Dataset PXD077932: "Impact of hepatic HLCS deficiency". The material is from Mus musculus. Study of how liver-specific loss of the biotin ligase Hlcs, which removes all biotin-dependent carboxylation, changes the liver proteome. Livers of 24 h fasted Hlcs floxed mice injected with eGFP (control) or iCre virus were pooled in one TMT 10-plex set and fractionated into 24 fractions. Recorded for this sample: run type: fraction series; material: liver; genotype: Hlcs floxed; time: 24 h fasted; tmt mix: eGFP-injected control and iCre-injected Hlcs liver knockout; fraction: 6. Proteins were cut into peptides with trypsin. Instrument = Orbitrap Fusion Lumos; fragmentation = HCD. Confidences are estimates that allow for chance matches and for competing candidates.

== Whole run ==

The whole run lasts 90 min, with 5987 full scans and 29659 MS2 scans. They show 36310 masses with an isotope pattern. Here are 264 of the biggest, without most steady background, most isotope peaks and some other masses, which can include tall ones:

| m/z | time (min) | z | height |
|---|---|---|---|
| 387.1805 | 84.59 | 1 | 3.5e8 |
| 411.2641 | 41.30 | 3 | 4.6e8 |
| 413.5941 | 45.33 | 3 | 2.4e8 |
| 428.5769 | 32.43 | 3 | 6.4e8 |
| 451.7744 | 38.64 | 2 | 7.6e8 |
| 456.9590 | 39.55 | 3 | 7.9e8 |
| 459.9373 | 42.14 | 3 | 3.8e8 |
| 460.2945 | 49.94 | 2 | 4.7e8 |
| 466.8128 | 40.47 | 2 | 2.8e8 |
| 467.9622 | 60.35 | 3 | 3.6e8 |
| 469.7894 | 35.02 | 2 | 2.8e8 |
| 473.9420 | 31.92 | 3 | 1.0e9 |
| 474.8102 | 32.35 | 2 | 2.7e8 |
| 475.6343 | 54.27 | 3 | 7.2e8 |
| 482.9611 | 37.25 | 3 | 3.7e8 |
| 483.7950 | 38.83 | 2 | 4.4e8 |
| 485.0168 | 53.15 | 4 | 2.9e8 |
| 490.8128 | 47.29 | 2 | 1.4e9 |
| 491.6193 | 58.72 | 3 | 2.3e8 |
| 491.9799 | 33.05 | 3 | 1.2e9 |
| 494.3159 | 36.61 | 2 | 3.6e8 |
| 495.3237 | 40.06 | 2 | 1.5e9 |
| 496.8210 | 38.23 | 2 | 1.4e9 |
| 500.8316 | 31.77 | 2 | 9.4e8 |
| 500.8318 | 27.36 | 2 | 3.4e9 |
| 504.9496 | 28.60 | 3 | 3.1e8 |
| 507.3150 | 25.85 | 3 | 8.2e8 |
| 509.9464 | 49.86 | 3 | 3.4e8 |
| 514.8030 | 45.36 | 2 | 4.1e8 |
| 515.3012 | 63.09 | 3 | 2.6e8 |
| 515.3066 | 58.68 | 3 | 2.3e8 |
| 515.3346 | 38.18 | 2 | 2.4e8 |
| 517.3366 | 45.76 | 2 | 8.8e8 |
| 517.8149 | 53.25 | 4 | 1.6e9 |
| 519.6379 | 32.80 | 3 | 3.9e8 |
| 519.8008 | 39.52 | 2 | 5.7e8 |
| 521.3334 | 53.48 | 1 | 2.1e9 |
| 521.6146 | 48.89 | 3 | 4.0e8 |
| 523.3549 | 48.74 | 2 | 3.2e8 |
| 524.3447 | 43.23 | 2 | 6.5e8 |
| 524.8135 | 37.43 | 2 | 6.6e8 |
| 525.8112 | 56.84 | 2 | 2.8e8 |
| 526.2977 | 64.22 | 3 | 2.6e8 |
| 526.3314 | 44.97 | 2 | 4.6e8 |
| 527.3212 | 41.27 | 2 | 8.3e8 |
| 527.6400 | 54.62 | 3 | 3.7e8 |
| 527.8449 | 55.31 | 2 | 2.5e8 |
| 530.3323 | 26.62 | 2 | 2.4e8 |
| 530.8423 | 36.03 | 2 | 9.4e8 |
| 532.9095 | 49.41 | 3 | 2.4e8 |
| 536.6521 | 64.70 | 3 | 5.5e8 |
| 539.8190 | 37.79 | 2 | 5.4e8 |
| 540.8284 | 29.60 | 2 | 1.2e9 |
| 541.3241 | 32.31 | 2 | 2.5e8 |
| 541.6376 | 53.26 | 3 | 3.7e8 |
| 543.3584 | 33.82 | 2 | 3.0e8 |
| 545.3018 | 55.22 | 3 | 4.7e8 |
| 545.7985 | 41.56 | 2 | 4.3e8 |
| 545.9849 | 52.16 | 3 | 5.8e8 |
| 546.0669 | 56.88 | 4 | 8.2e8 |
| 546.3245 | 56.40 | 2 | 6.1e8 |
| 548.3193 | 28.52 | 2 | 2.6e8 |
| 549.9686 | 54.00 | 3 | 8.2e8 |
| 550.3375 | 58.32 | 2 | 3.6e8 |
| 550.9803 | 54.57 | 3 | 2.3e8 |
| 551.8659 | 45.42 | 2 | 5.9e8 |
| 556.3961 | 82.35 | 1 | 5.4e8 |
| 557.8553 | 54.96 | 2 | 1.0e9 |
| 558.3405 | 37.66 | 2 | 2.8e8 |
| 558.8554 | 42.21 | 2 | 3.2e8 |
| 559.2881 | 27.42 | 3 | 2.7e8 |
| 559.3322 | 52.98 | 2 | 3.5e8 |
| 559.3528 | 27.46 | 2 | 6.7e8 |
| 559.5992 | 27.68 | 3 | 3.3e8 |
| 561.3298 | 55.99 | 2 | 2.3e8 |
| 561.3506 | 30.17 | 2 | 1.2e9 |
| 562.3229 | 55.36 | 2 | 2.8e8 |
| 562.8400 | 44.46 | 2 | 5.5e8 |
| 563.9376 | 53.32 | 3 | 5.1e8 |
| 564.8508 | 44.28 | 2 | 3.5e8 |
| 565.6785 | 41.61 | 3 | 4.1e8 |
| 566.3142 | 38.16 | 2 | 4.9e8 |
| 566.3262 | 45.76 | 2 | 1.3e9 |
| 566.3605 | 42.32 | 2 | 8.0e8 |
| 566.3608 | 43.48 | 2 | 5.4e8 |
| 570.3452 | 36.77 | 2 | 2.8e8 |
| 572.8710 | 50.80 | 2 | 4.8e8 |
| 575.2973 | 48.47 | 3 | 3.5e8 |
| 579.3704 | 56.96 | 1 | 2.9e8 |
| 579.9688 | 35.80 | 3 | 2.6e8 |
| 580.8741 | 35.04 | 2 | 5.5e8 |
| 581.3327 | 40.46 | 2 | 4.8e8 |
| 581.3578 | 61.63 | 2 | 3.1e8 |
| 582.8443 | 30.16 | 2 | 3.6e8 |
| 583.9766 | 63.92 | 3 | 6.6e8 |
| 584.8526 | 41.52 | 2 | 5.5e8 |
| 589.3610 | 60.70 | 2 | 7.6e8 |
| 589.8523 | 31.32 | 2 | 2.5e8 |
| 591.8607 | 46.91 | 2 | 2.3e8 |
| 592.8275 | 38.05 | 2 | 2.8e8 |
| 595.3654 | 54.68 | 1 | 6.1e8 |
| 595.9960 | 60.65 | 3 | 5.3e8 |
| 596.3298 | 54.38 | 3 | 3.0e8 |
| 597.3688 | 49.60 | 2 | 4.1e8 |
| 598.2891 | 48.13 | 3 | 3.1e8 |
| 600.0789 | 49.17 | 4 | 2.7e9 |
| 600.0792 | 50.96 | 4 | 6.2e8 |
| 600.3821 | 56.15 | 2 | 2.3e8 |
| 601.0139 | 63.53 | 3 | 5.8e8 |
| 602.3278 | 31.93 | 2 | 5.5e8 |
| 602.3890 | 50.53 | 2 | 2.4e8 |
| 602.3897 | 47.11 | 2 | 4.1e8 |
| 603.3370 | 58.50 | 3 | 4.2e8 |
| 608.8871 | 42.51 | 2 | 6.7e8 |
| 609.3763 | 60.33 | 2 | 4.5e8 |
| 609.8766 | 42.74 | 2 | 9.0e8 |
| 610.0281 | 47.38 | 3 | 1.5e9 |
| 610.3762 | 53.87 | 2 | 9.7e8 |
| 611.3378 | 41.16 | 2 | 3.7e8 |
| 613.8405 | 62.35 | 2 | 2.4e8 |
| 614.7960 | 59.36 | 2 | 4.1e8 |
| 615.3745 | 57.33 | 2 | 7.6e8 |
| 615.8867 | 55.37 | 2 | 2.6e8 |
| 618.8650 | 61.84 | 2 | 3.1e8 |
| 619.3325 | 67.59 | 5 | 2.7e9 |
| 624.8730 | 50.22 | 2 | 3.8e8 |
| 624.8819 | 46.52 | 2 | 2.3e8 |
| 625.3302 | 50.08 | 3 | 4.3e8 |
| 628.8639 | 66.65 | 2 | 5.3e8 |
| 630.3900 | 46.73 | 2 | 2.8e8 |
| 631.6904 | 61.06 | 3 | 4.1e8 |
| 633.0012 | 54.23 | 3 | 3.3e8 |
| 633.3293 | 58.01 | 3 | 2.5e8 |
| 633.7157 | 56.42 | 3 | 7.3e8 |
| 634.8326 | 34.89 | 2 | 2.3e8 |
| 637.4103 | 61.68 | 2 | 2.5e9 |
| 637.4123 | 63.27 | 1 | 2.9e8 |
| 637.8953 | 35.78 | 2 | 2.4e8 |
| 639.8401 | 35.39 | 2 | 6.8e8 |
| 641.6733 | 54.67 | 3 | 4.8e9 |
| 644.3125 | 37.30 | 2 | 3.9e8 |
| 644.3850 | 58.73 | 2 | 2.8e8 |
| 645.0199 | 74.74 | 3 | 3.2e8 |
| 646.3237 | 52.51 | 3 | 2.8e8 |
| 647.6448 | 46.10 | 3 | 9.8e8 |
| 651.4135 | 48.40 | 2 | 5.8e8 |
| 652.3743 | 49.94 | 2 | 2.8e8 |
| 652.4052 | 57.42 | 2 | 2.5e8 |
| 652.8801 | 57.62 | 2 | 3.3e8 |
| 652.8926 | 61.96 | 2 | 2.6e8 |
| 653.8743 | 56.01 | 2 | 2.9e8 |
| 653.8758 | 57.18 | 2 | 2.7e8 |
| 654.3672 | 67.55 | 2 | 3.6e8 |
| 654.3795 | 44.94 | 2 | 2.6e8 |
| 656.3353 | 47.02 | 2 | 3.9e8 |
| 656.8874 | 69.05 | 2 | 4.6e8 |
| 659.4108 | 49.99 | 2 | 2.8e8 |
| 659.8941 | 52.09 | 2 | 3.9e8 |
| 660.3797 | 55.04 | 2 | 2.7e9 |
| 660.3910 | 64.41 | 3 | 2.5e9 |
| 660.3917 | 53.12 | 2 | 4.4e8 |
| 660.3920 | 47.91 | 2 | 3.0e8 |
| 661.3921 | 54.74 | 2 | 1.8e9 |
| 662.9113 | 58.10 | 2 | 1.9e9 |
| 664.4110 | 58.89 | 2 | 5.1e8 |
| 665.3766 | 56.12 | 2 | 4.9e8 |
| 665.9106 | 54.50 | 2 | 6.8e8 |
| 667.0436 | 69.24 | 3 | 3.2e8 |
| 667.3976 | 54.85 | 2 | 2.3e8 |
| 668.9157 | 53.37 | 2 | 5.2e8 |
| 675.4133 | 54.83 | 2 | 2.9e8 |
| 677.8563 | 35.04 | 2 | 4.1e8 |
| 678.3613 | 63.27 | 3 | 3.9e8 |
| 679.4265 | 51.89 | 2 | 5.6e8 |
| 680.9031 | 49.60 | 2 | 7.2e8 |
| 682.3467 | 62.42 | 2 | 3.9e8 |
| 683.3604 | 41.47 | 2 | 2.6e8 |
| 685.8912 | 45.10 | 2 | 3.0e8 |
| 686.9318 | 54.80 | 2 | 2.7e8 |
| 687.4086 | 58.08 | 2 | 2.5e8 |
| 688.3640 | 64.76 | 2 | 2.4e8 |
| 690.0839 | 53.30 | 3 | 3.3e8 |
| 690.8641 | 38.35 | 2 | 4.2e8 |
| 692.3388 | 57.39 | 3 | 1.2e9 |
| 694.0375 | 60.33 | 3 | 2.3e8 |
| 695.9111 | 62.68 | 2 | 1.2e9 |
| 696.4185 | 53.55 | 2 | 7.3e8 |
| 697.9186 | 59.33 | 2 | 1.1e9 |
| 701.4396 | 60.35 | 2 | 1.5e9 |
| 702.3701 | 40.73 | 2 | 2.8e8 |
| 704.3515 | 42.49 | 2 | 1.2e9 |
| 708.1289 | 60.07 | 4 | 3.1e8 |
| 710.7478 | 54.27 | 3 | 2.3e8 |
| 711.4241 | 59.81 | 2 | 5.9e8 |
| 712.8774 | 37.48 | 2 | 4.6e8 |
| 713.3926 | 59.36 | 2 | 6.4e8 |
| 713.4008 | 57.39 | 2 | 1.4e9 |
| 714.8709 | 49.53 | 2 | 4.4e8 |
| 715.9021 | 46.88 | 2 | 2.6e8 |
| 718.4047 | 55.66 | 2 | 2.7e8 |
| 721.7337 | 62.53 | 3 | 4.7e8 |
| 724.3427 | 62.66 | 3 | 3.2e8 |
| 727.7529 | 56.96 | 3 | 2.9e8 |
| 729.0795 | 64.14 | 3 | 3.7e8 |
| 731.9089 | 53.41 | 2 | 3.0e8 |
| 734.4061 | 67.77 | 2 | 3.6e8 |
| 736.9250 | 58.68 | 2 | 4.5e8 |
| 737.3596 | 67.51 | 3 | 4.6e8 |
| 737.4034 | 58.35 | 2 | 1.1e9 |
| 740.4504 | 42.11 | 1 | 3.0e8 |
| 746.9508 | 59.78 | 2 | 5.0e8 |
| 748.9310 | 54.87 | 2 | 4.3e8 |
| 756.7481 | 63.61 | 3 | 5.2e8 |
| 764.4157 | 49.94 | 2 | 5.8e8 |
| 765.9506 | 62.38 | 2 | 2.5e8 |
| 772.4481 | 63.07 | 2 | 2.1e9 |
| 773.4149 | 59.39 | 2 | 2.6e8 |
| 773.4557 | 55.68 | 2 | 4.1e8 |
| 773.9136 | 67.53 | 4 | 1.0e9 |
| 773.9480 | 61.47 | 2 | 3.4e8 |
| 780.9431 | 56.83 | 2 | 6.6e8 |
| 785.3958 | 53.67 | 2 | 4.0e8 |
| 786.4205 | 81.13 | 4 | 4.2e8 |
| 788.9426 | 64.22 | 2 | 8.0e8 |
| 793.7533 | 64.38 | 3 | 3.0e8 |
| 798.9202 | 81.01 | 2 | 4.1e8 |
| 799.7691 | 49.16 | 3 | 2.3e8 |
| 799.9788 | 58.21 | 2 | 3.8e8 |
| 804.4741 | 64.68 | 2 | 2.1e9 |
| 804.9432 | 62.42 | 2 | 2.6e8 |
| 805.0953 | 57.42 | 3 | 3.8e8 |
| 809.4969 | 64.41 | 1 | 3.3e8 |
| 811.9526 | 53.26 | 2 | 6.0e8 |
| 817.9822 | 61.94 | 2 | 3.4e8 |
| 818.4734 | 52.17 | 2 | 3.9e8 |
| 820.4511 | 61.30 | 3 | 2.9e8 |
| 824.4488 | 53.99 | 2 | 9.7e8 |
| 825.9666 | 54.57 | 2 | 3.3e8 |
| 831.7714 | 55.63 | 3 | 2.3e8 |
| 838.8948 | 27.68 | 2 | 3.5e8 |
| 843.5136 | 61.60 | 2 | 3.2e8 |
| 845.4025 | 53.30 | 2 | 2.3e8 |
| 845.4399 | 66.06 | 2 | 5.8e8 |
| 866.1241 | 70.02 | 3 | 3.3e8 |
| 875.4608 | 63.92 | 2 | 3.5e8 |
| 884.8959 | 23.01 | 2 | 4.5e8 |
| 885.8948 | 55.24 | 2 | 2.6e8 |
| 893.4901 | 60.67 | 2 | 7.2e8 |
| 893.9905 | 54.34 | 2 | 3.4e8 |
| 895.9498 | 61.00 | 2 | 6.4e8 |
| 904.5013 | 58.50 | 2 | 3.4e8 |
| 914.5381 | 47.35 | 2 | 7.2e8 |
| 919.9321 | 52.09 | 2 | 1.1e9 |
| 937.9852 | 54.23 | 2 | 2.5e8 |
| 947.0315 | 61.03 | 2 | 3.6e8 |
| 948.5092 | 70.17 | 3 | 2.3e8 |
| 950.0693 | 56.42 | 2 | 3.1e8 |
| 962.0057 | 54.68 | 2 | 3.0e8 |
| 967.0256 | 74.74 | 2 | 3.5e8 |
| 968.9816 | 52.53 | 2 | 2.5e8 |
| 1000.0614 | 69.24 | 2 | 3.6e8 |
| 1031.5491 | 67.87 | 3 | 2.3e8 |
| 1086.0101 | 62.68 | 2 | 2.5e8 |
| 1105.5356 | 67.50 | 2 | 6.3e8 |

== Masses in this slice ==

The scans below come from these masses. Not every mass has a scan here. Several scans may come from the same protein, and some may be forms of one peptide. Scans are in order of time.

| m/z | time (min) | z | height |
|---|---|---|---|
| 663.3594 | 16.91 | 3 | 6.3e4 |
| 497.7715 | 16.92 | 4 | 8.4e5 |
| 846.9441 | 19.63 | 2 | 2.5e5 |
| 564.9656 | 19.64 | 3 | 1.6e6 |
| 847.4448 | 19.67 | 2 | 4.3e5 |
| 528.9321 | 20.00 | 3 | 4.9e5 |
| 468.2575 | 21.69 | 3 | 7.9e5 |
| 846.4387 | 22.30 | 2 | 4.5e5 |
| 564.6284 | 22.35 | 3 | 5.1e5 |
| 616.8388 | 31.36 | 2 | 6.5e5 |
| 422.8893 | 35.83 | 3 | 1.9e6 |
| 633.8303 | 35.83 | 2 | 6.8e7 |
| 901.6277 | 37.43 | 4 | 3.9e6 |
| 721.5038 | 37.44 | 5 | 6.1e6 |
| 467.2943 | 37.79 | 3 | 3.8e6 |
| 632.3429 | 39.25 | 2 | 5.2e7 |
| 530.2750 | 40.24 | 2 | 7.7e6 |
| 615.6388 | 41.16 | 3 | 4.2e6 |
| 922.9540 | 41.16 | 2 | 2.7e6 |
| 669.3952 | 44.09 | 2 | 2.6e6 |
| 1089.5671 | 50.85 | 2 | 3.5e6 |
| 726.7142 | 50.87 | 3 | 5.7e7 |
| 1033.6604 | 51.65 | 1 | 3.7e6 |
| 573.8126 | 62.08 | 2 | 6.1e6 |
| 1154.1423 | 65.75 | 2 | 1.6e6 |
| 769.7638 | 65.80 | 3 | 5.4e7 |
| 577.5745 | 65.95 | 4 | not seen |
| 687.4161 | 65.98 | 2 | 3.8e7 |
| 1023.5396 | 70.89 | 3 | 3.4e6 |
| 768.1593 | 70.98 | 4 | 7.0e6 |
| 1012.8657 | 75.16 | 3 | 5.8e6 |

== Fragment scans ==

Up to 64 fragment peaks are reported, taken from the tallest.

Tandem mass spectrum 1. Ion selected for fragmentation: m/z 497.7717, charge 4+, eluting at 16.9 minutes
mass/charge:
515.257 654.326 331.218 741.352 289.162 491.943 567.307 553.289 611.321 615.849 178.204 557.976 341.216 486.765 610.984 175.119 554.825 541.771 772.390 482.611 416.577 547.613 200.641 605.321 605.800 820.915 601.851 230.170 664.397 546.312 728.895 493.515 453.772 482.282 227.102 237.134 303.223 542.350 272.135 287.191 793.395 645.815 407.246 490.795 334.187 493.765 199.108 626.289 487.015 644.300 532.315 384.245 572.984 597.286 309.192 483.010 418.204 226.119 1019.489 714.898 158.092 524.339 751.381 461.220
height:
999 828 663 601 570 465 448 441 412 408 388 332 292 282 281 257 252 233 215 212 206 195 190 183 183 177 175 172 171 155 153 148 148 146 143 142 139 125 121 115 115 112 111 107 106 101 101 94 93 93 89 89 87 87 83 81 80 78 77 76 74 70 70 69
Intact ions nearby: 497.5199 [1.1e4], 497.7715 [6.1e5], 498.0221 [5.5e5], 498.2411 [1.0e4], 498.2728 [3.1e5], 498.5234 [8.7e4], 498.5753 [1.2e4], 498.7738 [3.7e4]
Top hit: [+229.1629]-TPPRPQGQRPEPENR [secure, 99%]
Fragment ions: 515.257 -> y_4, 654.326 -> y_11^2, 331.218 -> b_1, 741.352 -> y_6, 289.162 -> y_2, 491.943 -> b_11^3, 567.307 -> b_13^3, 553.289 -> y_14^3, 615.849 -> b_9-17^2, 341.216 -> b_4^2, 175.119 -> y_1, 541.771 -> y_9^2, 772.390 -> y_13-17^2, 416.577 -> b_9^3, 605.321 -> b_14^3, 605.800 -> y_10^2, 820.915 -> y_14-17^2, 230.170 -> cleaved tag, 664.397 -> b_4-17, 546.312 -> b_8^2, 728.895 -> b_11-17^2, 493.515 -> p-17^4, 453.772 -> b_6^2, 482.282 -> b_7^2, 227.102 -> internal PE, 303.223 -> a_1, 272.135 -> y_2-17, 645.815 -> y_11-17^2, 493.765 -> p-17^4 isotope, 199.108 -> internal PE-28, 626.289 -> y_5-18, 644.300 -> y_5, 597.286 -> y_10-17^2, 418.204 -> y_3, 226.119 -> internal PQ, 158.092 -> y_1-17

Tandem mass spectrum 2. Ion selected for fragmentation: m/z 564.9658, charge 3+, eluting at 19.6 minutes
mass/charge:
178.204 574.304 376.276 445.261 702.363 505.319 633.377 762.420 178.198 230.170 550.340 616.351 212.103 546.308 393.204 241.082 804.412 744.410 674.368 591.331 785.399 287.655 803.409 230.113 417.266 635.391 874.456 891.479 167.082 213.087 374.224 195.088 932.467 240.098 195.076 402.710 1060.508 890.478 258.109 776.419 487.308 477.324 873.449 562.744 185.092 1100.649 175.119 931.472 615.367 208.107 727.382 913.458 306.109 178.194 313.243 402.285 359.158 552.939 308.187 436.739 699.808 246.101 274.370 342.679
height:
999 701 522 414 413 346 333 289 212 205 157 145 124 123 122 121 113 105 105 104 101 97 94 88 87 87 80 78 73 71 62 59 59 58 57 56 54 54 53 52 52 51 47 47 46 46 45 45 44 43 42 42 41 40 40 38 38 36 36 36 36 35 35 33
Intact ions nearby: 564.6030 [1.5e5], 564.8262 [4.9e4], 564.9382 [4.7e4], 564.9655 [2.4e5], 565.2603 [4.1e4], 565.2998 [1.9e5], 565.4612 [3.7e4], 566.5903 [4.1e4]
Top hit: [+229.1629]-GSAEQTQEQEK[+229.1629] [secure, 99%]
Fragment ions: 574.304 -> b_4, 376.276 -> y_1, 445.261 -> b_3, 702.363 -> b_5, 505.319 -> y_2, 633.377 -> y_3, 762.420 -> y_4, 230.170 -> cleaved tag, 616.351 -> y_3-17, 212.103 -> internal QT-18, 546.308 -> a_4, 744.410 -> y_4-18, 674.368 -> a_5, 785.399 -> b_6-18, 803.409 -> b_6, 230.113 -> internal QT, 417.266 -> a_3, 374.224 -> b_2, 240.098 -> internal EQ-18, 1060.508 -> b_8, 890.478 -> y_5, 258.109 -> internal EQ, 487.308 -> y_2-18, 873.449 -> y_5-17, 931.472 -> b_7, 615.367 -> y_3-18, 913.458 -> b_7-18, 359.158 -> internal EQT, 308.187 -> y_3-18^2, 436.739 -> y_5-18^2

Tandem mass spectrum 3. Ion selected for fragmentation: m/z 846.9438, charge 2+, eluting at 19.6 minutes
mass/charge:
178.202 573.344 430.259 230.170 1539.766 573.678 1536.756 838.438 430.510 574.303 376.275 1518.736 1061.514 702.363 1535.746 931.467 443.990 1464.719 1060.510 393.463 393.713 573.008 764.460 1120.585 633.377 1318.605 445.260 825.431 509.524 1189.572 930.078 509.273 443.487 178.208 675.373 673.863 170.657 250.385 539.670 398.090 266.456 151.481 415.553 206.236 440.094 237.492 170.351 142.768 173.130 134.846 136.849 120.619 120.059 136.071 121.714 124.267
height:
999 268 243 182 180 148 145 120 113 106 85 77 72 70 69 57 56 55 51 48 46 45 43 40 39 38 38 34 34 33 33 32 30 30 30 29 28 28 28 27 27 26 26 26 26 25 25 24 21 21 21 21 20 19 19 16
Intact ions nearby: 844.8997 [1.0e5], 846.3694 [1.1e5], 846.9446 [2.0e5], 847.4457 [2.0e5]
Same neutral mass as scan 2, in a different charge state and at about the same time. Shared peaks include scan 2's b_3, b_4, b_5, b_7, b_8, y_1 and y_3.
Top hit: [+229.1629]-GSAEQTQEQEK[+229.1629] [probable, 90%]
Fragment ions: 230.170 -> cleaved tag, 838.438 -> p-17^2, 574.303 -> b_4, 376.275 -> y_1, 702.363 -> b_5, 931.467 -> b_7, 1060.510 -> b_8, 633.377 -> y_3, 445.260 -> b_3

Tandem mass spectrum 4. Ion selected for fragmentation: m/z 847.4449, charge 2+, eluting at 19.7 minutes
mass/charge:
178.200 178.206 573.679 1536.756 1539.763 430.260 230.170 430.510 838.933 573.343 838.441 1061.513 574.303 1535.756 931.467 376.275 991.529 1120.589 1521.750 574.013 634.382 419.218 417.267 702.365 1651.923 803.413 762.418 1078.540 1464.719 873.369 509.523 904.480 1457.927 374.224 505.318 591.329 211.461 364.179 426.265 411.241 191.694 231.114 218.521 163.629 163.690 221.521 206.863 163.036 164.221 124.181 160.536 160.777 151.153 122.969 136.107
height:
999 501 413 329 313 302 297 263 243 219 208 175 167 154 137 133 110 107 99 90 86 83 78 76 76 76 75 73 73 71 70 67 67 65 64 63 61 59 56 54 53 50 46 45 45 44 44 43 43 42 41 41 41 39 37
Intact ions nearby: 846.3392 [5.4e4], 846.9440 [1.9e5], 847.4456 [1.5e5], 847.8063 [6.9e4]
Top hit: [+229.1629]-GSAEQTQEQEK[+229.1629] with an M+1 precursor [secure, 99%]
Fragment ions: 230.170 -> cleaved tag, 838.441 -> p-17^2, 574.303 -> b_4, 931.467 -> b_7, 376.275 -> y_1, 991.529 -> y_6, 417.267 -> a_3, 702.365 -> b_5, 803.413 -> b_6, 762.418 -> y_4, 374.224 -> b_2, 505.318 -> y_2

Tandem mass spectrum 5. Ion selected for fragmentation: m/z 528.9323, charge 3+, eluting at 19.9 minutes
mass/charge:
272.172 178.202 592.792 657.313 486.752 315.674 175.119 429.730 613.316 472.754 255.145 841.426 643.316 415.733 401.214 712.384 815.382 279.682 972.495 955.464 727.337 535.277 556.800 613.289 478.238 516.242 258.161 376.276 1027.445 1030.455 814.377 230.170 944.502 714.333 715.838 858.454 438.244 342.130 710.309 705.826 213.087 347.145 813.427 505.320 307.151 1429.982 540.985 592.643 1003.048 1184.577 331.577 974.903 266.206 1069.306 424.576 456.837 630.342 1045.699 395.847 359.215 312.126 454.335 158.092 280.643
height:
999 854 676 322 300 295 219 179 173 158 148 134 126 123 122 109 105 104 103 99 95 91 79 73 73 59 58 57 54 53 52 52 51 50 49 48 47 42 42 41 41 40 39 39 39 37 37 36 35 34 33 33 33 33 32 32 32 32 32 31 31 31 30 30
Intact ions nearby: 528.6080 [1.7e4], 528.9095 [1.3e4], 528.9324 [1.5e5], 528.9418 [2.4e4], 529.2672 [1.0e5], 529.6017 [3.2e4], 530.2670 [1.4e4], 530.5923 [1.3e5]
Top hit: [+229.1629]-ERDVENPDEPR [secure, 99%]
Fragment ions: 272.172 -> y_2, 592.792 -> b_8^2, 657.313 -> b_9^2, 486.752 -> b_6^2, 315.674 -> b_3^2, 175.119 -> y_1, 429.730 -> b_5^2, 613.316 -> b_3-17, 255.145 -> y_2-17, 841.426 -> b_5-17, 401.214 -> y_3, 712.384 -> b_4-17, 972.495 -> b_6, 727.337 -> y_6, 535.277 -> b_7^2, 613.289 -> y_5, 478.238 -> b_6-17^2, 516.242 -> y_4, 258.161 -> b_2^2, 230.170 -> cleaved tag, 944.502 -> a_6, 858.454 -> b_5, 342.130 -> internal PDE, 710.309 -> y_6-17, 213.087 -> internal PD, 307.151 -> y_5^2, 1184.577 -> b_8, 630.342 -> b_3, 359.215 -> b_1, 158.092 -> y_1-17

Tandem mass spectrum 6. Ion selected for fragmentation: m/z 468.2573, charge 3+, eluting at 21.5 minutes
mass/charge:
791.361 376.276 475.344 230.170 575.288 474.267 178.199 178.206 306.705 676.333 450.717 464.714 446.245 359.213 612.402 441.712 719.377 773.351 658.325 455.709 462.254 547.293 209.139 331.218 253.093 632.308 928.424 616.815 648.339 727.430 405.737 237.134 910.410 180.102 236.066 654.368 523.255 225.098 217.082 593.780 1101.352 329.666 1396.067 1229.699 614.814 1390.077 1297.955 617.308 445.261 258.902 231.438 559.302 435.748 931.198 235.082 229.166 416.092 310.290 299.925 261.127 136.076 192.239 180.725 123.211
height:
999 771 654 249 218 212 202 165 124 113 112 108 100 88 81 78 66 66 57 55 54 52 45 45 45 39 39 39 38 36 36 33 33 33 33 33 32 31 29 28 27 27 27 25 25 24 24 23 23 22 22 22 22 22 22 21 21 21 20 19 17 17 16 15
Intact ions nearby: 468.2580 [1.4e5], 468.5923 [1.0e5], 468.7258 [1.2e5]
Top hit: [+229.1629]-ESETDHVK[+229.1629] [secure, 99%]
Fragment ions: 791.361 -> b_5, 376.276 -> y_1, 475.344 -> y_2, 230.170 -> cleaved tag, 575.288 -> b_3, 306.705 -> y_3^2, 676.333 -> b_4, 464.714 -> b_6^2, 446.245 -> b_2, 359.213 -> b_1, 612.402 -> y_3, 773.351 -> b_5-18, 658.325 -> b_4-18, 455.709 -> b_6-18^2, 462.254 -> p-18^3, 547.293 -> a_3, 209.139 -> internal HV-28, 331.218 -> a_1, 253.093 -> internal DH, 928.424 -> b_6, 648.339 -> a_4, 727.430 -> y_4, 405.737 -> y_5-18^2, 237.134 -> internal HV, 910.410 -> b_6-18, 225.098 -> internal DH-28, 217.082 -> internal SE

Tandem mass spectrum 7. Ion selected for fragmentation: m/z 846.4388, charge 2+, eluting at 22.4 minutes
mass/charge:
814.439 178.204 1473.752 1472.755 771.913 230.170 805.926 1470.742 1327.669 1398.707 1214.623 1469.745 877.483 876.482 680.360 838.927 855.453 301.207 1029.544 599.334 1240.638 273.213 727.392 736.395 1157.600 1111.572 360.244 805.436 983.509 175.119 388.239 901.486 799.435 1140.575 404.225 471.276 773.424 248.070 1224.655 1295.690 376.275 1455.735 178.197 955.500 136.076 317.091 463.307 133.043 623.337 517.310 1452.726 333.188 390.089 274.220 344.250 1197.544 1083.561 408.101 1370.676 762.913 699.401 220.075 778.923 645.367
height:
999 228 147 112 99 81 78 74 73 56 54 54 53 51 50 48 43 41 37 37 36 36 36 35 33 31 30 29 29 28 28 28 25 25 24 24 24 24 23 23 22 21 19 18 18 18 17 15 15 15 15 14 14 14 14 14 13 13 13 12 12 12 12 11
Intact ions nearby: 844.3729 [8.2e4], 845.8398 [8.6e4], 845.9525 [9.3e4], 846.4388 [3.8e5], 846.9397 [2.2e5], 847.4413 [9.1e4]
Top hit: [+229.1629]-ASM[+15.9949]QQQQQLASAR [probable, 90%]
Fragment ions: 814.439 -> p-64^2, 230.170 -> cleaved tag, 1327.669 -> y_12-64, 855.453 -> b_6-64, 301.207 -> b_1, 1029.544 -> y_9, 599.334 -> b_4-64, 1240.638 -> y_11-64, 273.213 -> a_1, 727.392 -> b_5-64, 1157.600 -> y_10, 1111.572 -> b_8-64, 360.244 -> a_2, 983.509 -> b_7-64, 175.119 -> y_1, 388.239 -> b_2, 901.486 -> y_8, 1140.575 -> y_10-17, 404.225 -> y_4, 471.276 -> b_3-64, 773.424 -> y_7, 1224.655 -> b_9-64, 1295.690 -> b_10-64, 517.310 -> y_5, 333.188 -> y_3, 645.367 -> y_6

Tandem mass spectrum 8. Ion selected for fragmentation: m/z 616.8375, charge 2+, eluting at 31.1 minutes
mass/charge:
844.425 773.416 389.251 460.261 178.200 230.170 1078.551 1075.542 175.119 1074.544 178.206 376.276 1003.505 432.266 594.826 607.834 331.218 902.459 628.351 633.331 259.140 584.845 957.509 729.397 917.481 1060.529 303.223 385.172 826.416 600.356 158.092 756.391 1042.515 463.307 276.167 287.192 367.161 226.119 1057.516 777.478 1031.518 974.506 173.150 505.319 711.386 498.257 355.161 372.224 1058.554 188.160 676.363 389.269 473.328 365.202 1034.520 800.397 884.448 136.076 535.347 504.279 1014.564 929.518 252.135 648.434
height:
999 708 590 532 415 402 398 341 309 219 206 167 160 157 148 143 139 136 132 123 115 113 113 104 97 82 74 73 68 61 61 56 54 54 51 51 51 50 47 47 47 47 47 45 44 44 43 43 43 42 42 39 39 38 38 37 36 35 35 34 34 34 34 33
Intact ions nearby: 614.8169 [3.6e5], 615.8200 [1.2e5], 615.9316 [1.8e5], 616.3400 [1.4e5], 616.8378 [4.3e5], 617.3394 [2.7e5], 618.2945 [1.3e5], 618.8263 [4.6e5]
Top hit: [+229.1629]-TEPATDLTR [secure, 99%]
Fragment ions: 844.425 -> b_6, 773.416 -> y_7, 389.251 -> y_3, 460.261 -> b_2, 230.170 -> cleaved tag, 175.119 -> y_1, 432.266 -> a_2, 607.834 -> p-18^2, 331.218 -> b_1, 902.459 -> y_8, 628.351 -> b_4, 259.140 -> y_2-17, 957.509 -> b_7, 729.397 -> b_5, 303.223 -> a_1, 385.172 -> internal PATD, 826.416 -> b_6-18, 600.356 -> a_4, 158.092 -> y_1-17, 756.391 -> y_7-17, 276.167 -> y_2, 711.386 -> b_5-18, 498.257 -> internal PATDL, 372.224 -> y_3-17, 1058.554 -> b_8, 676.363 -> y_6, 884.448 -> y_8-18, 504.279 -> y_4, 929.518 -> a_7

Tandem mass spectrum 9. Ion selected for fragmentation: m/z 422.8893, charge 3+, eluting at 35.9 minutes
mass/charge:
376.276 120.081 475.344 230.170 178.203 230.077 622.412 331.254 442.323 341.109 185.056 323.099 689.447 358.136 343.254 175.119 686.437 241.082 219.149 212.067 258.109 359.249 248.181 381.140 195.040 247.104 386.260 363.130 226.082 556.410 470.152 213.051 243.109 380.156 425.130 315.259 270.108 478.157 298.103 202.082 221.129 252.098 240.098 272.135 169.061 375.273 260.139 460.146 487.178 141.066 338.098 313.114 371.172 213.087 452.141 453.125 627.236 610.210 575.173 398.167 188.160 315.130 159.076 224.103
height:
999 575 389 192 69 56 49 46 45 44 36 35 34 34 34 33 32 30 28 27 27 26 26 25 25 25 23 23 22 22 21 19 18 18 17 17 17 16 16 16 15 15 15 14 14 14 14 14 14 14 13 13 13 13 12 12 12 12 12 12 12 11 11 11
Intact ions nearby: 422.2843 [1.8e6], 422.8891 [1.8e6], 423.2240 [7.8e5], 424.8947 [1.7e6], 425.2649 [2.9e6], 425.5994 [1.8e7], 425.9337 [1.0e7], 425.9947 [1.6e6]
Top hit: DNQEGTFVK[+229.1629] [secure, 99%]
Fragment ions: 376.276 -> y_1, 120.081 -> Imm-F, 475.344 -> y_2, 230.170 -> cleaved tag, 230.077 -> b_2, 622.412 -> y_3, 341.109 -> b_3-17, 358.136 -> b_3, 212.067 -> b_2-18, 258.109 -> internal QE, 359.249 -> y_1-17, 470.152 -> b_4-17, 213.051 -> b_2-17, 243.109 -> internal NQ, 202.082 -> a_2, 240.098 -> internal QE-18, 487.178 -> b_4, 141.066 -> internal GT-18, 627.236 -> b_6-18, 315.130 -> internal QEG, 159.076 -> internal GT

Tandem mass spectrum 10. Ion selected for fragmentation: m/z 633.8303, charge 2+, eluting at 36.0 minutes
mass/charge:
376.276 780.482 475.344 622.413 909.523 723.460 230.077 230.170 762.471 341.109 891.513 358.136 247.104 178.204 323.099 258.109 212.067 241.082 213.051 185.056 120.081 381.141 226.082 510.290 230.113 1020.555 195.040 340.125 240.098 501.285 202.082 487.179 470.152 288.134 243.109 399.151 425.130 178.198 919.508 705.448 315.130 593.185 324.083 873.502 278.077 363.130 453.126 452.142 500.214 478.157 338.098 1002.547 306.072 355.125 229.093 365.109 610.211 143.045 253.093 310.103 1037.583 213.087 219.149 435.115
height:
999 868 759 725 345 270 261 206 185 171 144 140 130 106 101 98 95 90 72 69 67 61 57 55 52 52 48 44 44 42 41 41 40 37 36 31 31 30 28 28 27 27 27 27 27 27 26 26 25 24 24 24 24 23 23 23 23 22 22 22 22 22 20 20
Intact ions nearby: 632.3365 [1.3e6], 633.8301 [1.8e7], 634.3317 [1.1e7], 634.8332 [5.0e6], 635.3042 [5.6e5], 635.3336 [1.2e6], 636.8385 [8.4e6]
Same neutral mass as scan 9, in a different charge state and at about the same time. Shared peaks include scan 9's b_2, b_3, b_4, y_1, y_2 and y_3.
Top hit: DNQEGTFVK[+229.1629] [secure, 99%]
Fragment ions: 376.276 -> y_1, 780.482 -> y_5, 475.344 -> y_2, 622.413 -> y_3, 909.523 -> y_6, 723.460 -> y_4, 230.077 -> b_2, 230.170 -> cleaved tag, 762.471 -> y_5-18, 341.109 -> b_3-17, 891.513 -> y_6-18, 358.136 -> b_3, 258.109 -> internal QE, 212.067 -> b_2-18, 213.051 -> b_2-17, 120.081 -> Imm-F, 510.290 -> y_7-18^2, 230.113 -> internal QE-28, 1020.555 -> y_7-17, 340.125 -> b_3-18, 240.098 -> internal QE-18, 202.082 -> a_2, 487.179 -> b_4, 470.152 -> b_4-17, 243.109 -> internal NQ, 705.448 -> y_4-18, 315.130 -> internal QEG, 1037.583 -> y_7

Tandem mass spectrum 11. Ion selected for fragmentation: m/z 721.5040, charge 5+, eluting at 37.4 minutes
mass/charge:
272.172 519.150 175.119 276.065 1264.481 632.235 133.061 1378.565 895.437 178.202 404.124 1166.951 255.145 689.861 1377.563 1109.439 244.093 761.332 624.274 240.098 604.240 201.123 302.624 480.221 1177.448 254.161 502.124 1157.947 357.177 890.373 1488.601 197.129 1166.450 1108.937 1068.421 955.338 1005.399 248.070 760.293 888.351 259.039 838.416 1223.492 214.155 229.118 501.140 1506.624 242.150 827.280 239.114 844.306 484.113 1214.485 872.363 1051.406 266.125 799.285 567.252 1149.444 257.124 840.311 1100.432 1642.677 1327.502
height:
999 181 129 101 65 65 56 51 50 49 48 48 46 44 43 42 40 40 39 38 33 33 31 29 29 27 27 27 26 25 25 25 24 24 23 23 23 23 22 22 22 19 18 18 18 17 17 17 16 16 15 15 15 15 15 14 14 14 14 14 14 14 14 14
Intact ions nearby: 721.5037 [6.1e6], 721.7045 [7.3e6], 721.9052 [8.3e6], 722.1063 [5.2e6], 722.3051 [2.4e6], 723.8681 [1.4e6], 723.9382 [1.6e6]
Top hit: DC[+57.0215]QDIQQLDSEENDHQLSGDDEHGSHVQDPR [probable, 90%]
Fragment ions: 272.172 -> y_2, 519.150 -> b_4, 175.119 -> y_1, 276.065 -> b_2, 632.235 -> b_5, 895.437 -> y_8, 404.124 -> b_3, 255.145 -> y_2-17, 244.093 -> internal QD, 604.240 -> a_5, 201.123 -> internal LS, 480.221 -> internal HVQD, 254.161 -> y_2-18, 502.124 -> b_4-17, 357.177 -> internal QDI, 248.070 -> a_2, 760.293 -> b_6, 888.351 -> b_7, 838.416 -> y_7, 214.155 -> internal IQ-28, 229.118 -> internal DI, 501.140 -> b_4-18, 242.150 -> internal IQ, 266.125 -> internal HQ, 257.124 -> internal QQ

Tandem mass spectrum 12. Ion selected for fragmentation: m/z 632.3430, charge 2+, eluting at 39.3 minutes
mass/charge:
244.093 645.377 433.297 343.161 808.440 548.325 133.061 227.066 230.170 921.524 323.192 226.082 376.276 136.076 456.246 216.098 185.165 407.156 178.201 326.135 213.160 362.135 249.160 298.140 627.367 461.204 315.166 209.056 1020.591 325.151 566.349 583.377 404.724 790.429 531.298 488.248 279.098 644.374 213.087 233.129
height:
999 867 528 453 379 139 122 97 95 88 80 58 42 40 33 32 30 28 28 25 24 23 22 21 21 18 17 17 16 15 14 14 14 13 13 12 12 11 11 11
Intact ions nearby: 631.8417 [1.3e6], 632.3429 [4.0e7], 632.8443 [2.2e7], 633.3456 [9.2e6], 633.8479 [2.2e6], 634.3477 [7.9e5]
Top hit: DQVIYPDGK[+229.1629] [secure, 99%]
Fragment ions: 244.093 -> b_2, 645.377 -> y_4, 433.297 -> y_2, 343.161 -> b_3, 808.440 -> y_5, 548.325 -> y_3, 227.066 -> b_2-17, 230.170 -> cleaved tag, 921.524 -> y_6, 323.192 -> y_4^2, 226.082 -> b_2-18, 376.276 -> y_1, 136.076 -> Imm-Y, 456.246 -> b_4, 216.098 -> a_2, 185.165 -> internal VI-28, 326.135 -> b_3-17, 213.160 -> internal VI, 627.367 -> y_4-18, 315.166 -> a_3, 1020.591 -> y_7, 325.151 -> b_3-18, 404.724 -> y_5^2, 790.429 -> y_5-18, 531.298 -> y_3-17, 213.087 -> internal PD

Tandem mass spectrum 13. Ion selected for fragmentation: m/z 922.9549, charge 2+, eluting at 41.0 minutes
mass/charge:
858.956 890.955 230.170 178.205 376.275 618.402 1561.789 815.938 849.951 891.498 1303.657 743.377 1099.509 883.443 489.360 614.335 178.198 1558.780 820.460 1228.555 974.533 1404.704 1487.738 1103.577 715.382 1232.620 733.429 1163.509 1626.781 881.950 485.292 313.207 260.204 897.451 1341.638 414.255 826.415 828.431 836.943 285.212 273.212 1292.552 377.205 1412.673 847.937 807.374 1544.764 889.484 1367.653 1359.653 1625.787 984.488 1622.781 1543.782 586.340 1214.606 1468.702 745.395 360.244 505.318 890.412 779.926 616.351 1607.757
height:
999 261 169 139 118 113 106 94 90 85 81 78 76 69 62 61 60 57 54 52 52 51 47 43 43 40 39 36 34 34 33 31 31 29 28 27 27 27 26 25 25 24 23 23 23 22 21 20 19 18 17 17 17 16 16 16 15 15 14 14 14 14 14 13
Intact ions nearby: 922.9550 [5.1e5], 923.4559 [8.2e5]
Top hit: [+229.1629]-M[+15.9949]TAEEM[+15.9949]ASDELK[+229.1629] [probable, 90%]
Fragment ions: 890.955 -> p-64^2, 230.170 -> cleaved tag, 376.275 -> y_1, 618.402 -> y_3, 891.498 -> y_6, 1303.657 -> y_10-64, 743.377 -> b_5-64, 489.360 -> y_2, 614.335 -> b_4-64, 820.460 -> y_5, 974.533 -> y_7-64, 1404.704 -> y_11-64, 1103.577 -> y_8-64, 1232.620 -> y_9-64, 733.429 -> y_4, 1163.509 -> b_9-64, 485.292 -> b_3-64, 414.255 -> b_2-64, 1292.552 -> b_10-64, 377.205 -> b_1, 807.374 -> b_5, 1367.653 -> y_10, 1468.702 -> y_11, 890.412 -> b_6-64

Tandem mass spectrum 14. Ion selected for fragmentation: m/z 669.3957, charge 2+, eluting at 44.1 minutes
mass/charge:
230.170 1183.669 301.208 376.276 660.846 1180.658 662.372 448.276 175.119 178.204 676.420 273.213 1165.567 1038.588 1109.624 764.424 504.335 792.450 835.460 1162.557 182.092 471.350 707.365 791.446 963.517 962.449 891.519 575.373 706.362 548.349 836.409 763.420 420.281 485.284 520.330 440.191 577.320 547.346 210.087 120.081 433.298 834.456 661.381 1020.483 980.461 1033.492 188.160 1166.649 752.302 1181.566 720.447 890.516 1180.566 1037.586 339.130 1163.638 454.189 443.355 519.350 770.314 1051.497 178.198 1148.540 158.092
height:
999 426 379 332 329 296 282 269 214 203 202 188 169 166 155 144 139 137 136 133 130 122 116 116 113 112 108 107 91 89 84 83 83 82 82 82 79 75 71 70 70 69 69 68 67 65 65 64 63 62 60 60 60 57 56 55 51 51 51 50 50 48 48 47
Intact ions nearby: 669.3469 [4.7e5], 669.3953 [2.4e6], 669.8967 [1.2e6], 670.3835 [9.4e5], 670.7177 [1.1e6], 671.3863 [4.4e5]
Top hit: [+229.1629]-AFVDTAQK[+229.1629] [secure, 99%]
Fragment ions: 230.170 -> cleaved tag, 301.208 -> b_1, 376.276 -> y_1, 662.372 -> b_4, 448.276 -> b_2, 676.420 -> y_4, 273.213 -> a_1, 504.335 -> y_2, 791.446 -> y_5, 575.373 -> y_3, 763.420 -> b_5, 420.281 -> a_2, 547.346 -> b_3, 120.081 -> Imm-F, 834.456 -> b_6, 890.516 -> y_6, 1037.586 -> y_7, 519.350 -> a_3

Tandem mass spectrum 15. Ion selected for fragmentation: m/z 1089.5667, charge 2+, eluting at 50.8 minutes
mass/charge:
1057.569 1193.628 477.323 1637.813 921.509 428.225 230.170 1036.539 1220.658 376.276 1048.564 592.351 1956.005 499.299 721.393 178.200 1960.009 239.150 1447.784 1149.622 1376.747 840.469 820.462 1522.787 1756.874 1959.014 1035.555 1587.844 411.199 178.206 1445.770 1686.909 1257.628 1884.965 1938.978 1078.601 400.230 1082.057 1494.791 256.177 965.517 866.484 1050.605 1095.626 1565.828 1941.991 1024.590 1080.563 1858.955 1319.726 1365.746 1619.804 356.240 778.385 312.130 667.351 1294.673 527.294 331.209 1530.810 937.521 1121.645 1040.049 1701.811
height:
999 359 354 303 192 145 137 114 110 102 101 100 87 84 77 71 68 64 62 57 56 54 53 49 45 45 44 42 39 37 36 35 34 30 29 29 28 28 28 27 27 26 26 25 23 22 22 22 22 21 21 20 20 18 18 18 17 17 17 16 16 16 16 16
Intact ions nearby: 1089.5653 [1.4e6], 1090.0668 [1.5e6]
Top hit: VRGDVGM[+15.9949]AGVAIDTVEDTK[+229.1629] [secure, 99%]
Fragment ions: 1057.569 -> p-64^2, 1193.628 -> b_13-64, 477.323 -> y_2, 1637.813 -> b_17-64, 921.509 -> y_6, 428.225 -> b_4, 230.170 -> cleaved tag, 1036.539 -> y_7, 1220.658 -> y_9, 376.276 -> y_1, 592.351 -> y_3, 499.299 -> a_5, 721.393 -> y_4, 239.150 -> b_2-17, 1447.784 -> y_12, 1149.622 -> y_8, 1376.747 -> y_11, 820.462 -> y_5, 1522.787 -> b_16-64, 1587.844 -> y_14-64, 411.199 -> b_4-17, 1686.909 -> y_15-64, 1257.628 -> b_13, 1078.601 -> b_12-64, 400.230 -> a_4, 256.177 -> b_2, 965.517 -> b_11-64, 1080.563 -> p-18^2, 1858.955 -> y_17-64, 1319.726 -> y_10, 667.351 -> b_7-64, 1294.673 -> b_14-64, 527.294 -> b_5, 1701.811 -> b_17

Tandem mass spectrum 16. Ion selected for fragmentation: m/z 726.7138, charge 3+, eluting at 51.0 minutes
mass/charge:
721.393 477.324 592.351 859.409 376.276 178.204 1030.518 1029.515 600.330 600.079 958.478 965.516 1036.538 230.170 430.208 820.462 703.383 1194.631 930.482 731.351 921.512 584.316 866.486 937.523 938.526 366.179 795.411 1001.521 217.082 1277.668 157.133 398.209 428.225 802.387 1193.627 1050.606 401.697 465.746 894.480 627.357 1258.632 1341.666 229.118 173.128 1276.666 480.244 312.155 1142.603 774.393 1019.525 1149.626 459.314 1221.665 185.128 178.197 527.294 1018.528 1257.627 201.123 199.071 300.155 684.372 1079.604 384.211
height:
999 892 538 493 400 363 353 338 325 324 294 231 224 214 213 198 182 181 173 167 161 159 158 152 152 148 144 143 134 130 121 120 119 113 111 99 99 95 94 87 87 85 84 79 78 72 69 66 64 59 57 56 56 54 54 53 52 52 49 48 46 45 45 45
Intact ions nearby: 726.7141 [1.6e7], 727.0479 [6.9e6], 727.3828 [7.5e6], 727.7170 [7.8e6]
The same neutral mass as scan 15, at another charge and at about the same time. Shared peaks include that scan's y_1, y_2, y_3, y_4, y_5, y_6, y_7 and y_8.
Top hit: VRGDVGM[+15.9949]AGVAIDTVEDTK[+229.1629] [secure, 99%]
Fragment ions: 721.393 -> y_4, 477.324 -> y_2, 592.351 -> y_3, 859.409 -> b_9, 376.276 -> y_1, 1030.518 -> b_11 isotope, 1029.515 -> b_11, 958.478 -> b_10, 965.516 -> b_11-64, 1036.538 -> y_7, 230.170 -> cleaved tag, 430.208 -> b_9^2, 820.462 -> y_5, 703.383 -> y_4-18, 930.482 -> a_10, 731.351 -> b_7, 921.512 -> y_6, 584.316 -> b_6, 366.179 -> b_7^2, 795.411 -> b_9-64, 1001.521 -> a_11, 217.082 -> internal DT, 157.133 -> internal AI-28, 428.225 -> b_4, 802.387 -> b_8, 1193.627 -> b_13-64, 401.697 -> b_8^2, 894.480 -> b_10-64, 229.118 -> internal ID, 173.128 -> internal TV-28, 1142.603 -> b_12, 774.393 -> a_8, 1019.525 -> y_7-18 isotope, 1149.626 -> y_8, 459.314 -> y_2-18, 185.128 -> internal AI, 527.294 -> b_5, 1018.528 -> y_7-18, 1257.627 -> b_13, 201.123 -> internal TV, 199.071 -> internal DT-18, 300.155 -> internal AID

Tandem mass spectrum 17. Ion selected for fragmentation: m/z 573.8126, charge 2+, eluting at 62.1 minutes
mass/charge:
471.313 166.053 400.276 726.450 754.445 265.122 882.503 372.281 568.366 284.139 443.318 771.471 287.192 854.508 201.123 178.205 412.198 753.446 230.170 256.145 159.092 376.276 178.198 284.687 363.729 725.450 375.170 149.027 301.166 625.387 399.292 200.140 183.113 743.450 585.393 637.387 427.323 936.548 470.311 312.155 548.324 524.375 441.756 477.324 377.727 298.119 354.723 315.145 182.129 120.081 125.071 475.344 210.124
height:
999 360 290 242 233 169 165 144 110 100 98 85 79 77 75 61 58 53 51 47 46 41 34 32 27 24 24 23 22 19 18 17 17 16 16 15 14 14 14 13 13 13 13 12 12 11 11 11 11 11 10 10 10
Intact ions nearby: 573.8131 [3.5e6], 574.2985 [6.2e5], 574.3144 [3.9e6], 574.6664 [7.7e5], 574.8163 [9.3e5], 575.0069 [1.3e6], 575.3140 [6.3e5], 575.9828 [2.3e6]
Top hit: [+229.1629]-GIAPWQVM[+15.9949] [secure, 99%]
Fragment ions: 471.313 -> b_3, 166.053 -> y_1, 400.276 -> b_2, 726.450 -> a_5, 754.445 -> b_5, 265.122 -> y_2, 882.503 -> b_6, 372.281 -> a_2, 568.366 -> b_4, 284.139 -> internal PW, 443.318 -> a_3, 287.192 -> b_1, 854.508 -> a_6, 201.123 -> y_2-64, 412.198 -> internal PWQ, 230.170 -> cleaved tag, 256.145 -> internal PW-28, 159.092 -> Imm-W, 375.170 -> y_3-18, 315.145 -> internal WQ

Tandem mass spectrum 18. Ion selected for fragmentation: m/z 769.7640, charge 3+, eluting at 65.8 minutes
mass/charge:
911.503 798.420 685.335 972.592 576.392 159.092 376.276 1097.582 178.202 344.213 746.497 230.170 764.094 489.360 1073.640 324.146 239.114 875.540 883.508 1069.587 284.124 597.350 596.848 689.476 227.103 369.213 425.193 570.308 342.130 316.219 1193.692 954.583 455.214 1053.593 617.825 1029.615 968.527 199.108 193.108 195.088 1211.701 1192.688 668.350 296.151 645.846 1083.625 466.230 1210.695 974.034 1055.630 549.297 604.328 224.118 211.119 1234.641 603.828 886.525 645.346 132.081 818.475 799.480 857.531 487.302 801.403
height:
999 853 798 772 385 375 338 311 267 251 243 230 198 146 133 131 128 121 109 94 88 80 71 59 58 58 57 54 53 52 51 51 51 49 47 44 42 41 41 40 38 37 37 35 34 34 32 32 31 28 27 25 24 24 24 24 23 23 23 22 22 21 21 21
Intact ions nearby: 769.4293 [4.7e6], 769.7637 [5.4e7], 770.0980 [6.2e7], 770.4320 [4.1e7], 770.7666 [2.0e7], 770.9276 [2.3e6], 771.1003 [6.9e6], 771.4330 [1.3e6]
Top hit: [+229.1629]-NPEDLIWHTPEGISIK[+229.1629] [secure, 99%]
Fragment ions: 911.503 -> b_6, 798.420 -> b_5, 685.335 -> b_4, 972.592 -> y_7, 576.392 -> y_3, 159.092 -> Imm-W, 376.276 -> y_1, 1097.582 -> b_7, 344.213 -> b_1, 746.497 -> y_5, 230.170 -> cleaved tag, 764.094 -> p-17^3, 489.360 -> y_2, 1073.640 -> y_8, 324.146 -> internal WH, 239.114 -> internal HT, 875.540 -> y_6, 883.508 -> a_6, 1069.587 -> a_7, 284.124 -> internal PEG, 597.350 -> y_9-18^2 isotope, 596.848 -> y_9-18^2, 689.476 -> y_4, 227.103 -> internal PE, 425.193 -> internal WHT, 570.308 -> b_3, 342.130 -> internal PED, 316.219 -> a_1, 1193.692 -> y_9-18 isotope, 954.583 -> y_7-18, 455.214 -> internal PEDL, 617.825 -> b_8^2, 199.108 -> internal TP, 1211.701 -> y_9 isotope, 1192.688 -> y_9-18, 668.350 -> b_9^2, 296.151 -> internal WH-28, 1210.695 -> y_9, 974.034 -> y_15-17^2, 1055.630 -> y_8-18, 211.119 -> internal HT-28, 1234.641 -> b_8, 857.531 -> y_6-18

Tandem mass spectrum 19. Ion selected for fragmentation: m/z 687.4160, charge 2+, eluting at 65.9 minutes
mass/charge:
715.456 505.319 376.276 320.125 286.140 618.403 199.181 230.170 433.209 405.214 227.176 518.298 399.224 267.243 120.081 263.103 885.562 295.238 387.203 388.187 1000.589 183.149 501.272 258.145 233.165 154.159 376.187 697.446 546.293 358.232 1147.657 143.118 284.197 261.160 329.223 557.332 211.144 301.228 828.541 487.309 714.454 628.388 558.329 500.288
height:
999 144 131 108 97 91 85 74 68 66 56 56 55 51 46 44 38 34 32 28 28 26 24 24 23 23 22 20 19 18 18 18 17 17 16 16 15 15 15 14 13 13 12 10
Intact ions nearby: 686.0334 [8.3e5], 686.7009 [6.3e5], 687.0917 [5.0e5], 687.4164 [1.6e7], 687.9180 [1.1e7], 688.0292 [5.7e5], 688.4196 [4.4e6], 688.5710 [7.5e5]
Top hit: ILFDGIPLEK[+229.1629] [secure, 99%]
Fragment ions: 715.456 -> y_4, 505.319 -> y_2, 376.276 -> y_1, 320.125 -> internal FDG, 286.140 -> internal DGI, 618.403 -> y_3, 199.181 -> a_2, 230.170 -> cleaved tag, 433.209 -> internal LFDG, 227.176 -> b_2, 518.298 -> a_5, 120.081 -> Imm-F, 263.103 -> internal FD, 885.562 -> y_6, 1000.589 -> y_7, 183.149 -> internal IP-28, 233.165 -> internal LF-28, 376.187 -> internal LFD, 697.446 -> y_4-18, 546.293 -> b_5, 1147.657 -> y_8, 261.160 -> internal LF, 211.144 -> internal IP, 828.541 -> y_5, 487.309 -> y_2-18

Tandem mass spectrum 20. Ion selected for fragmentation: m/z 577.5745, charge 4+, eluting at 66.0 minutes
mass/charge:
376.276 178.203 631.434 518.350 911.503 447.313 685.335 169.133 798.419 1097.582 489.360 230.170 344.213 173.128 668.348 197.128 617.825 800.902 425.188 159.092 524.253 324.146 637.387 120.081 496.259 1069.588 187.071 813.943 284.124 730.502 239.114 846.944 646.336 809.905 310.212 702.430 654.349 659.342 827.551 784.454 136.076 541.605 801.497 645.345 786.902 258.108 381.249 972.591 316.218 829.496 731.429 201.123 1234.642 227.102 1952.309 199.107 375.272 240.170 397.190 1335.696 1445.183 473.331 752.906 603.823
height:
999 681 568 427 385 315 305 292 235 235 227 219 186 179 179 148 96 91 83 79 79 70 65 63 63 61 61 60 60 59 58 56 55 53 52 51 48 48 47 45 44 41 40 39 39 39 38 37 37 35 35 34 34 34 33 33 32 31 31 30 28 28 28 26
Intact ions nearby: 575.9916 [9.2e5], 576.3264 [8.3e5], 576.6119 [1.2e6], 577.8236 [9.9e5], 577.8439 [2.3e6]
The same neutral mass as scan 18, in a different charge state and at about the same time. The peaks in common include scan 18's b_6, b_7, b_8, b_8^2, b_9^2, y_1, y_2 and y_7.
Top hit: [+229.1629]-NPEDLIWHTPEGISIK[+229.1629] [secure, 99%]
Fragment ions: 376.276 -> y_1, 911.503 -> b_6, 685.335 -> b_4, 798.419 -> b_5, 1097.582 -> b_7, 489.360 -> y_2, 230.170 -> cleaved tag, 344.213 -> b_1, 173.128 -> internal IS-28, 668.348 -> b_9^2, 617.825 -> b_8^2, 800.902 -> b_12-18^2, 159.092 -> Imm-W, 324.146 -> internal WH, 1069.588 -> a_7, 187.071 -> internal EG, 284.124 -> internal PEG, 239.114 -> internal HT, 809.905 -> b_12^2, 659.342 -> b_9-18^2, 972.591 -> y_7, 316.218 -> a_1, 201.123 -> internal IS, 1234.642 -> b_8, 227.102 -> internal PE, 199.107 -> internal TP, 1335.696 -> b_9

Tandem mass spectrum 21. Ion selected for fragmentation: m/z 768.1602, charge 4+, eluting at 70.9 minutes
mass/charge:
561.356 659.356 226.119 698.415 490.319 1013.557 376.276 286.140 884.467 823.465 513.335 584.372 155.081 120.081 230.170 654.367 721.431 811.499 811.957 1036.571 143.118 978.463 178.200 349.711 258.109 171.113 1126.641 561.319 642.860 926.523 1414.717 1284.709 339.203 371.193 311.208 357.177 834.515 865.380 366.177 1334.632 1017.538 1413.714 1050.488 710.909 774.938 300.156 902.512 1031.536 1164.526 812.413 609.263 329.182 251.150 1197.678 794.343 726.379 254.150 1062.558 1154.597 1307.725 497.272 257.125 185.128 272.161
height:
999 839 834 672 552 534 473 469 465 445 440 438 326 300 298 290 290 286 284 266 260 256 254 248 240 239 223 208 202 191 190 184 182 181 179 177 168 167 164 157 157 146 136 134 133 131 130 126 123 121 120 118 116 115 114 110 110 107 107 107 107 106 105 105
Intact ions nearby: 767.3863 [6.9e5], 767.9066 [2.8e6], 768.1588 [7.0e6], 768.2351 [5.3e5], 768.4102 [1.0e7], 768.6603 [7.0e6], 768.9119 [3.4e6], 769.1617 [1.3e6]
Top hit: [+229.1629]-LNSDPQFVLAQNVGTTHDLLDIC[+57.0215]LR with an M+1 precursor [probable, 90%]
Fragment ions: 659.356 -> b_4, 884.467 -> b_6, 120.081 -> Imm-F, 230.170 -> cleaved tag, 561.319 -> y_4, 1414.717 -> y_12 isotope, 1017.538 -> y_8, 1413.714 -> y_12, 902.512 -> y_7, 1031.536 -> b_7, 1154.597 -> y_9

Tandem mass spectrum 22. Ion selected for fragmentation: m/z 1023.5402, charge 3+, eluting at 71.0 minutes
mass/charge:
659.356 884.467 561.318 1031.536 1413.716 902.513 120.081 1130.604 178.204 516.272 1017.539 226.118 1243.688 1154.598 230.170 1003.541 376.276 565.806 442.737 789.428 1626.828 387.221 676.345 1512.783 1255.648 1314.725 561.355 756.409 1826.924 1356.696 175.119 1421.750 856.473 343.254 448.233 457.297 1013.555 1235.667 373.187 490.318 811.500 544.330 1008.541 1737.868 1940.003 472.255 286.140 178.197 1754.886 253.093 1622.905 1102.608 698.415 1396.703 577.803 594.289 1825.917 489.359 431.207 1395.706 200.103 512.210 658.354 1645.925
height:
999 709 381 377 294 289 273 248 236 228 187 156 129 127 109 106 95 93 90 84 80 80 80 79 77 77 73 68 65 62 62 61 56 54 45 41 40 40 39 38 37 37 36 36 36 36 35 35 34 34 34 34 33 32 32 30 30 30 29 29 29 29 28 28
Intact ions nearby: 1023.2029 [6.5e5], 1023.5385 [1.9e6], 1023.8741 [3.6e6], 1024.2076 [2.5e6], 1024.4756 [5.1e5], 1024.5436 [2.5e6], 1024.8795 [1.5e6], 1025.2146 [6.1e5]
Top hit: [+229.1629]-LNSDPQFVLAQNVGTTHDLLDIC[+57.0215]LR [secure, 99%]
Fragment ions: 659.356 -> b_4, 884.467 -> b_6, 561.318 -> y_4, 1031.536 -> b_7, 1413.716 -> y_12, 902.513 -> y_7, 120.081 -> Imm-F, 1130.604 -> b_8, 1017.539 -> y_8, 226.118 -> internal PQ, 1243.688 -> b_9, 1154.598 -> y_9, 230.170 -> cleaved tag, 1003.541 -> a_7, 789.428 -> y_6, 1626.828 -> y_14, 676.345 -> y_5, 1512.783 -> y_13, 1255.648 -> y_10, 1314.725 -> b_10, 756.409 -> b_5, 1826.924 -> y_16 isotope, 1356.696 -> y_11, 175.119 -> y_1, 856.473 -> a_6, 343.254 -> b_1, 448.233 -> y_3, 457.297 -> b_2, 373.187 -> internal PQF, 544.330 -> b_3, 1737.868 -> y_15-17, 472.255 -> internal PQFV, 1754.886 -> y_15, 253.093 -> internal HD, 1102.608 -> a_8, 1396.703 -> y_12-18 isotope, 577.803 -> y_9^2, 1825.917 -> y_16, 431.207 -> y_3-17, 1395.706 -> y_12-18, 200.103 -> internal AQ

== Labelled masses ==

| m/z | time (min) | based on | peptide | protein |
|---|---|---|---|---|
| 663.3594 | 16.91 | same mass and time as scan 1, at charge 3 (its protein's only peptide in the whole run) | [+229.1629]-TPPRPQGQRPEPENR | Rnf185 (rests on one peptide) |
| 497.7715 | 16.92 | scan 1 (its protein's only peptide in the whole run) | [+229.1629]-TPPRPQGQRPEPENR | Rnf185 (rests on one peptide) |
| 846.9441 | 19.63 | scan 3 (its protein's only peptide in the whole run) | [+229.1629]-GSAEQTQEQEK[+229.1629] | Gtf3c6 (rests on one peptide) |
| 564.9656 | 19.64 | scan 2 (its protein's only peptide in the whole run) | [+229.1629]-GSAEQTQEQEK[+229.1629] | Gtf3c6 (rests on one peptide) |
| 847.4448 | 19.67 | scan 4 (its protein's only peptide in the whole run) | [+229.1629]-GSAEQTQEQEK[+229.1629] with an M+1 precursor | Gtf3c6 (rests on one peptide) |
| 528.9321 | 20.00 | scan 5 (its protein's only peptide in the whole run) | [+229.1629]-ERDVENPDEPR | Rab3gap2 (rests on one peptide) |
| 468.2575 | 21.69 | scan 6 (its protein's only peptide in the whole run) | [+229.1629]-ESETDHVK[+229.1629] | Apcs (rests on one peptide) |
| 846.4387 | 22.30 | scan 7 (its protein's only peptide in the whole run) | [+229.1629]-ASM[+15.9949]QQQQQLASAR | Chtop (rests on one peptide) |
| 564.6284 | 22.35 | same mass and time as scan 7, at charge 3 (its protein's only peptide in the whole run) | [+229.1629]-ASM[+15.9949]QQQQQLASAR | Chtop (rests on one peptide) |
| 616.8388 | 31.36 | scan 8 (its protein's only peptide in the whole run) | [+229.1629]-TEPATDLTR | Lss (rests on one peptide) |
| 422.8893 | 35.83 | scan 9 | DNQEGTFVK[+229.1629] | Blmh |
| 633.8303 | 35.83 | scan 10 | DNQEGTFVK[+229.1629] | Blmh |
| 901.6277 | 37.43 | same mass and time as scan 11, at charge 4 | DC[+57.0215]QDIQQLDSEENDHQLSGDDEHGSHVQDPR | Asgr2 |
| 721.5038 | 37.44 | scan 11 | DC[+57.0215]QDIQQLDSEENDHQLSGDDEHGSHVQDPR | Asgr2 |
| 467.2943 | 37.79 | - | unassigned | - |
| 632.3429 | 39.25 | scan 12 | DQVIYPDGK[+229.1629] | Abcd3 |
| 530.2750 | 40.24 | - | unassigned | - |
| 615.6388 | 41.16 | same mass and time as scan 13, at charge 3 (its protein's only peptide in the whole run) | [+229.1629]-M[+15.9949]TAEEM[+15.9949]ASDELK[+229.1629] | Tcea1 (rests on one peptide) |
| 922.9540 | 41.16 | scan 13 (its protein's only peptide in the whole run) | [+229.1629]-M[+15.9949]TAEEM[+15.9949]ASDELK[+229.1629] | Tcea1 (rests on one peptide) |
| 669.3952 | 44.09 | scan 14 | [+229.1629]-AFVDTAQK[+229.1629] | Blmh |
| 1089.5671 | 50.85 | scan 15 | VRGDVGM[+15.9949]AGVAIDTVEDTK[+229.1629] | Mmut |
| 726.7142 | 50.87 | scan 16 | VRGDVGM[+15.9949]AGVAIDTVEDTK[+229.1629] | Mmut |
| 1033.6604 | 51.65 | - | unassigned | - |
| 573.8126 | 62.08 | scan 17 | [+229.1629]-GIAPWQVM[+15.9949] | F2 |
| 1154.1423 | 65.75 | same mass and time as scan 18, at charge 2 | [+229.1629]-NPEDLIWHTPEGISIK[+229.1629] | Mmut |
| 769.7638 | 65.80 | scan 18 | [+229.1629]-NPEDLIWHTPEGISIK[+229.1629] | Mmut |
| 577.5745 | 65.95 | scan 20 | [+229.1629]-NPEDLIWHTPEGISIK[+229.1629] | Mmut |
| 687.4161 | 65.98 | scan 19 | ILFDGIPLEK[+229.1629] | Mmut |
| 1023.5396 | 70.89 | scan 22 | [+229.1629]-LNSDPQFVLAQNVGTTHDLLDIC[+57.0215]LR | Blmh |
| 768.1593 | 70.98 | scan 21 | [+229.1629]-LNSDPQFVLAQNVGTTHDLLDIC[+57.0215]LR with an M+1 precursor | Blmh |
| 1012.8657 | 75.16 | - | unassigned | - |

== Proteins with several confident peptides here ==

- Scans 9, 10, 14, 21 and 22: 3 peptides of Bleomycin hydrolase (Blmh, Q8R016). These scans cover residues 18-42, 117-124 and 383-391 of its 455 residues.
- Scans 15, 16, 18, 19 and 20: 3 peptides of Methylmalonyl-CoA mutase, mitochondrial (Mmut, P16332). These scans cover residues 53-68 and 151-179 of its 748 residues.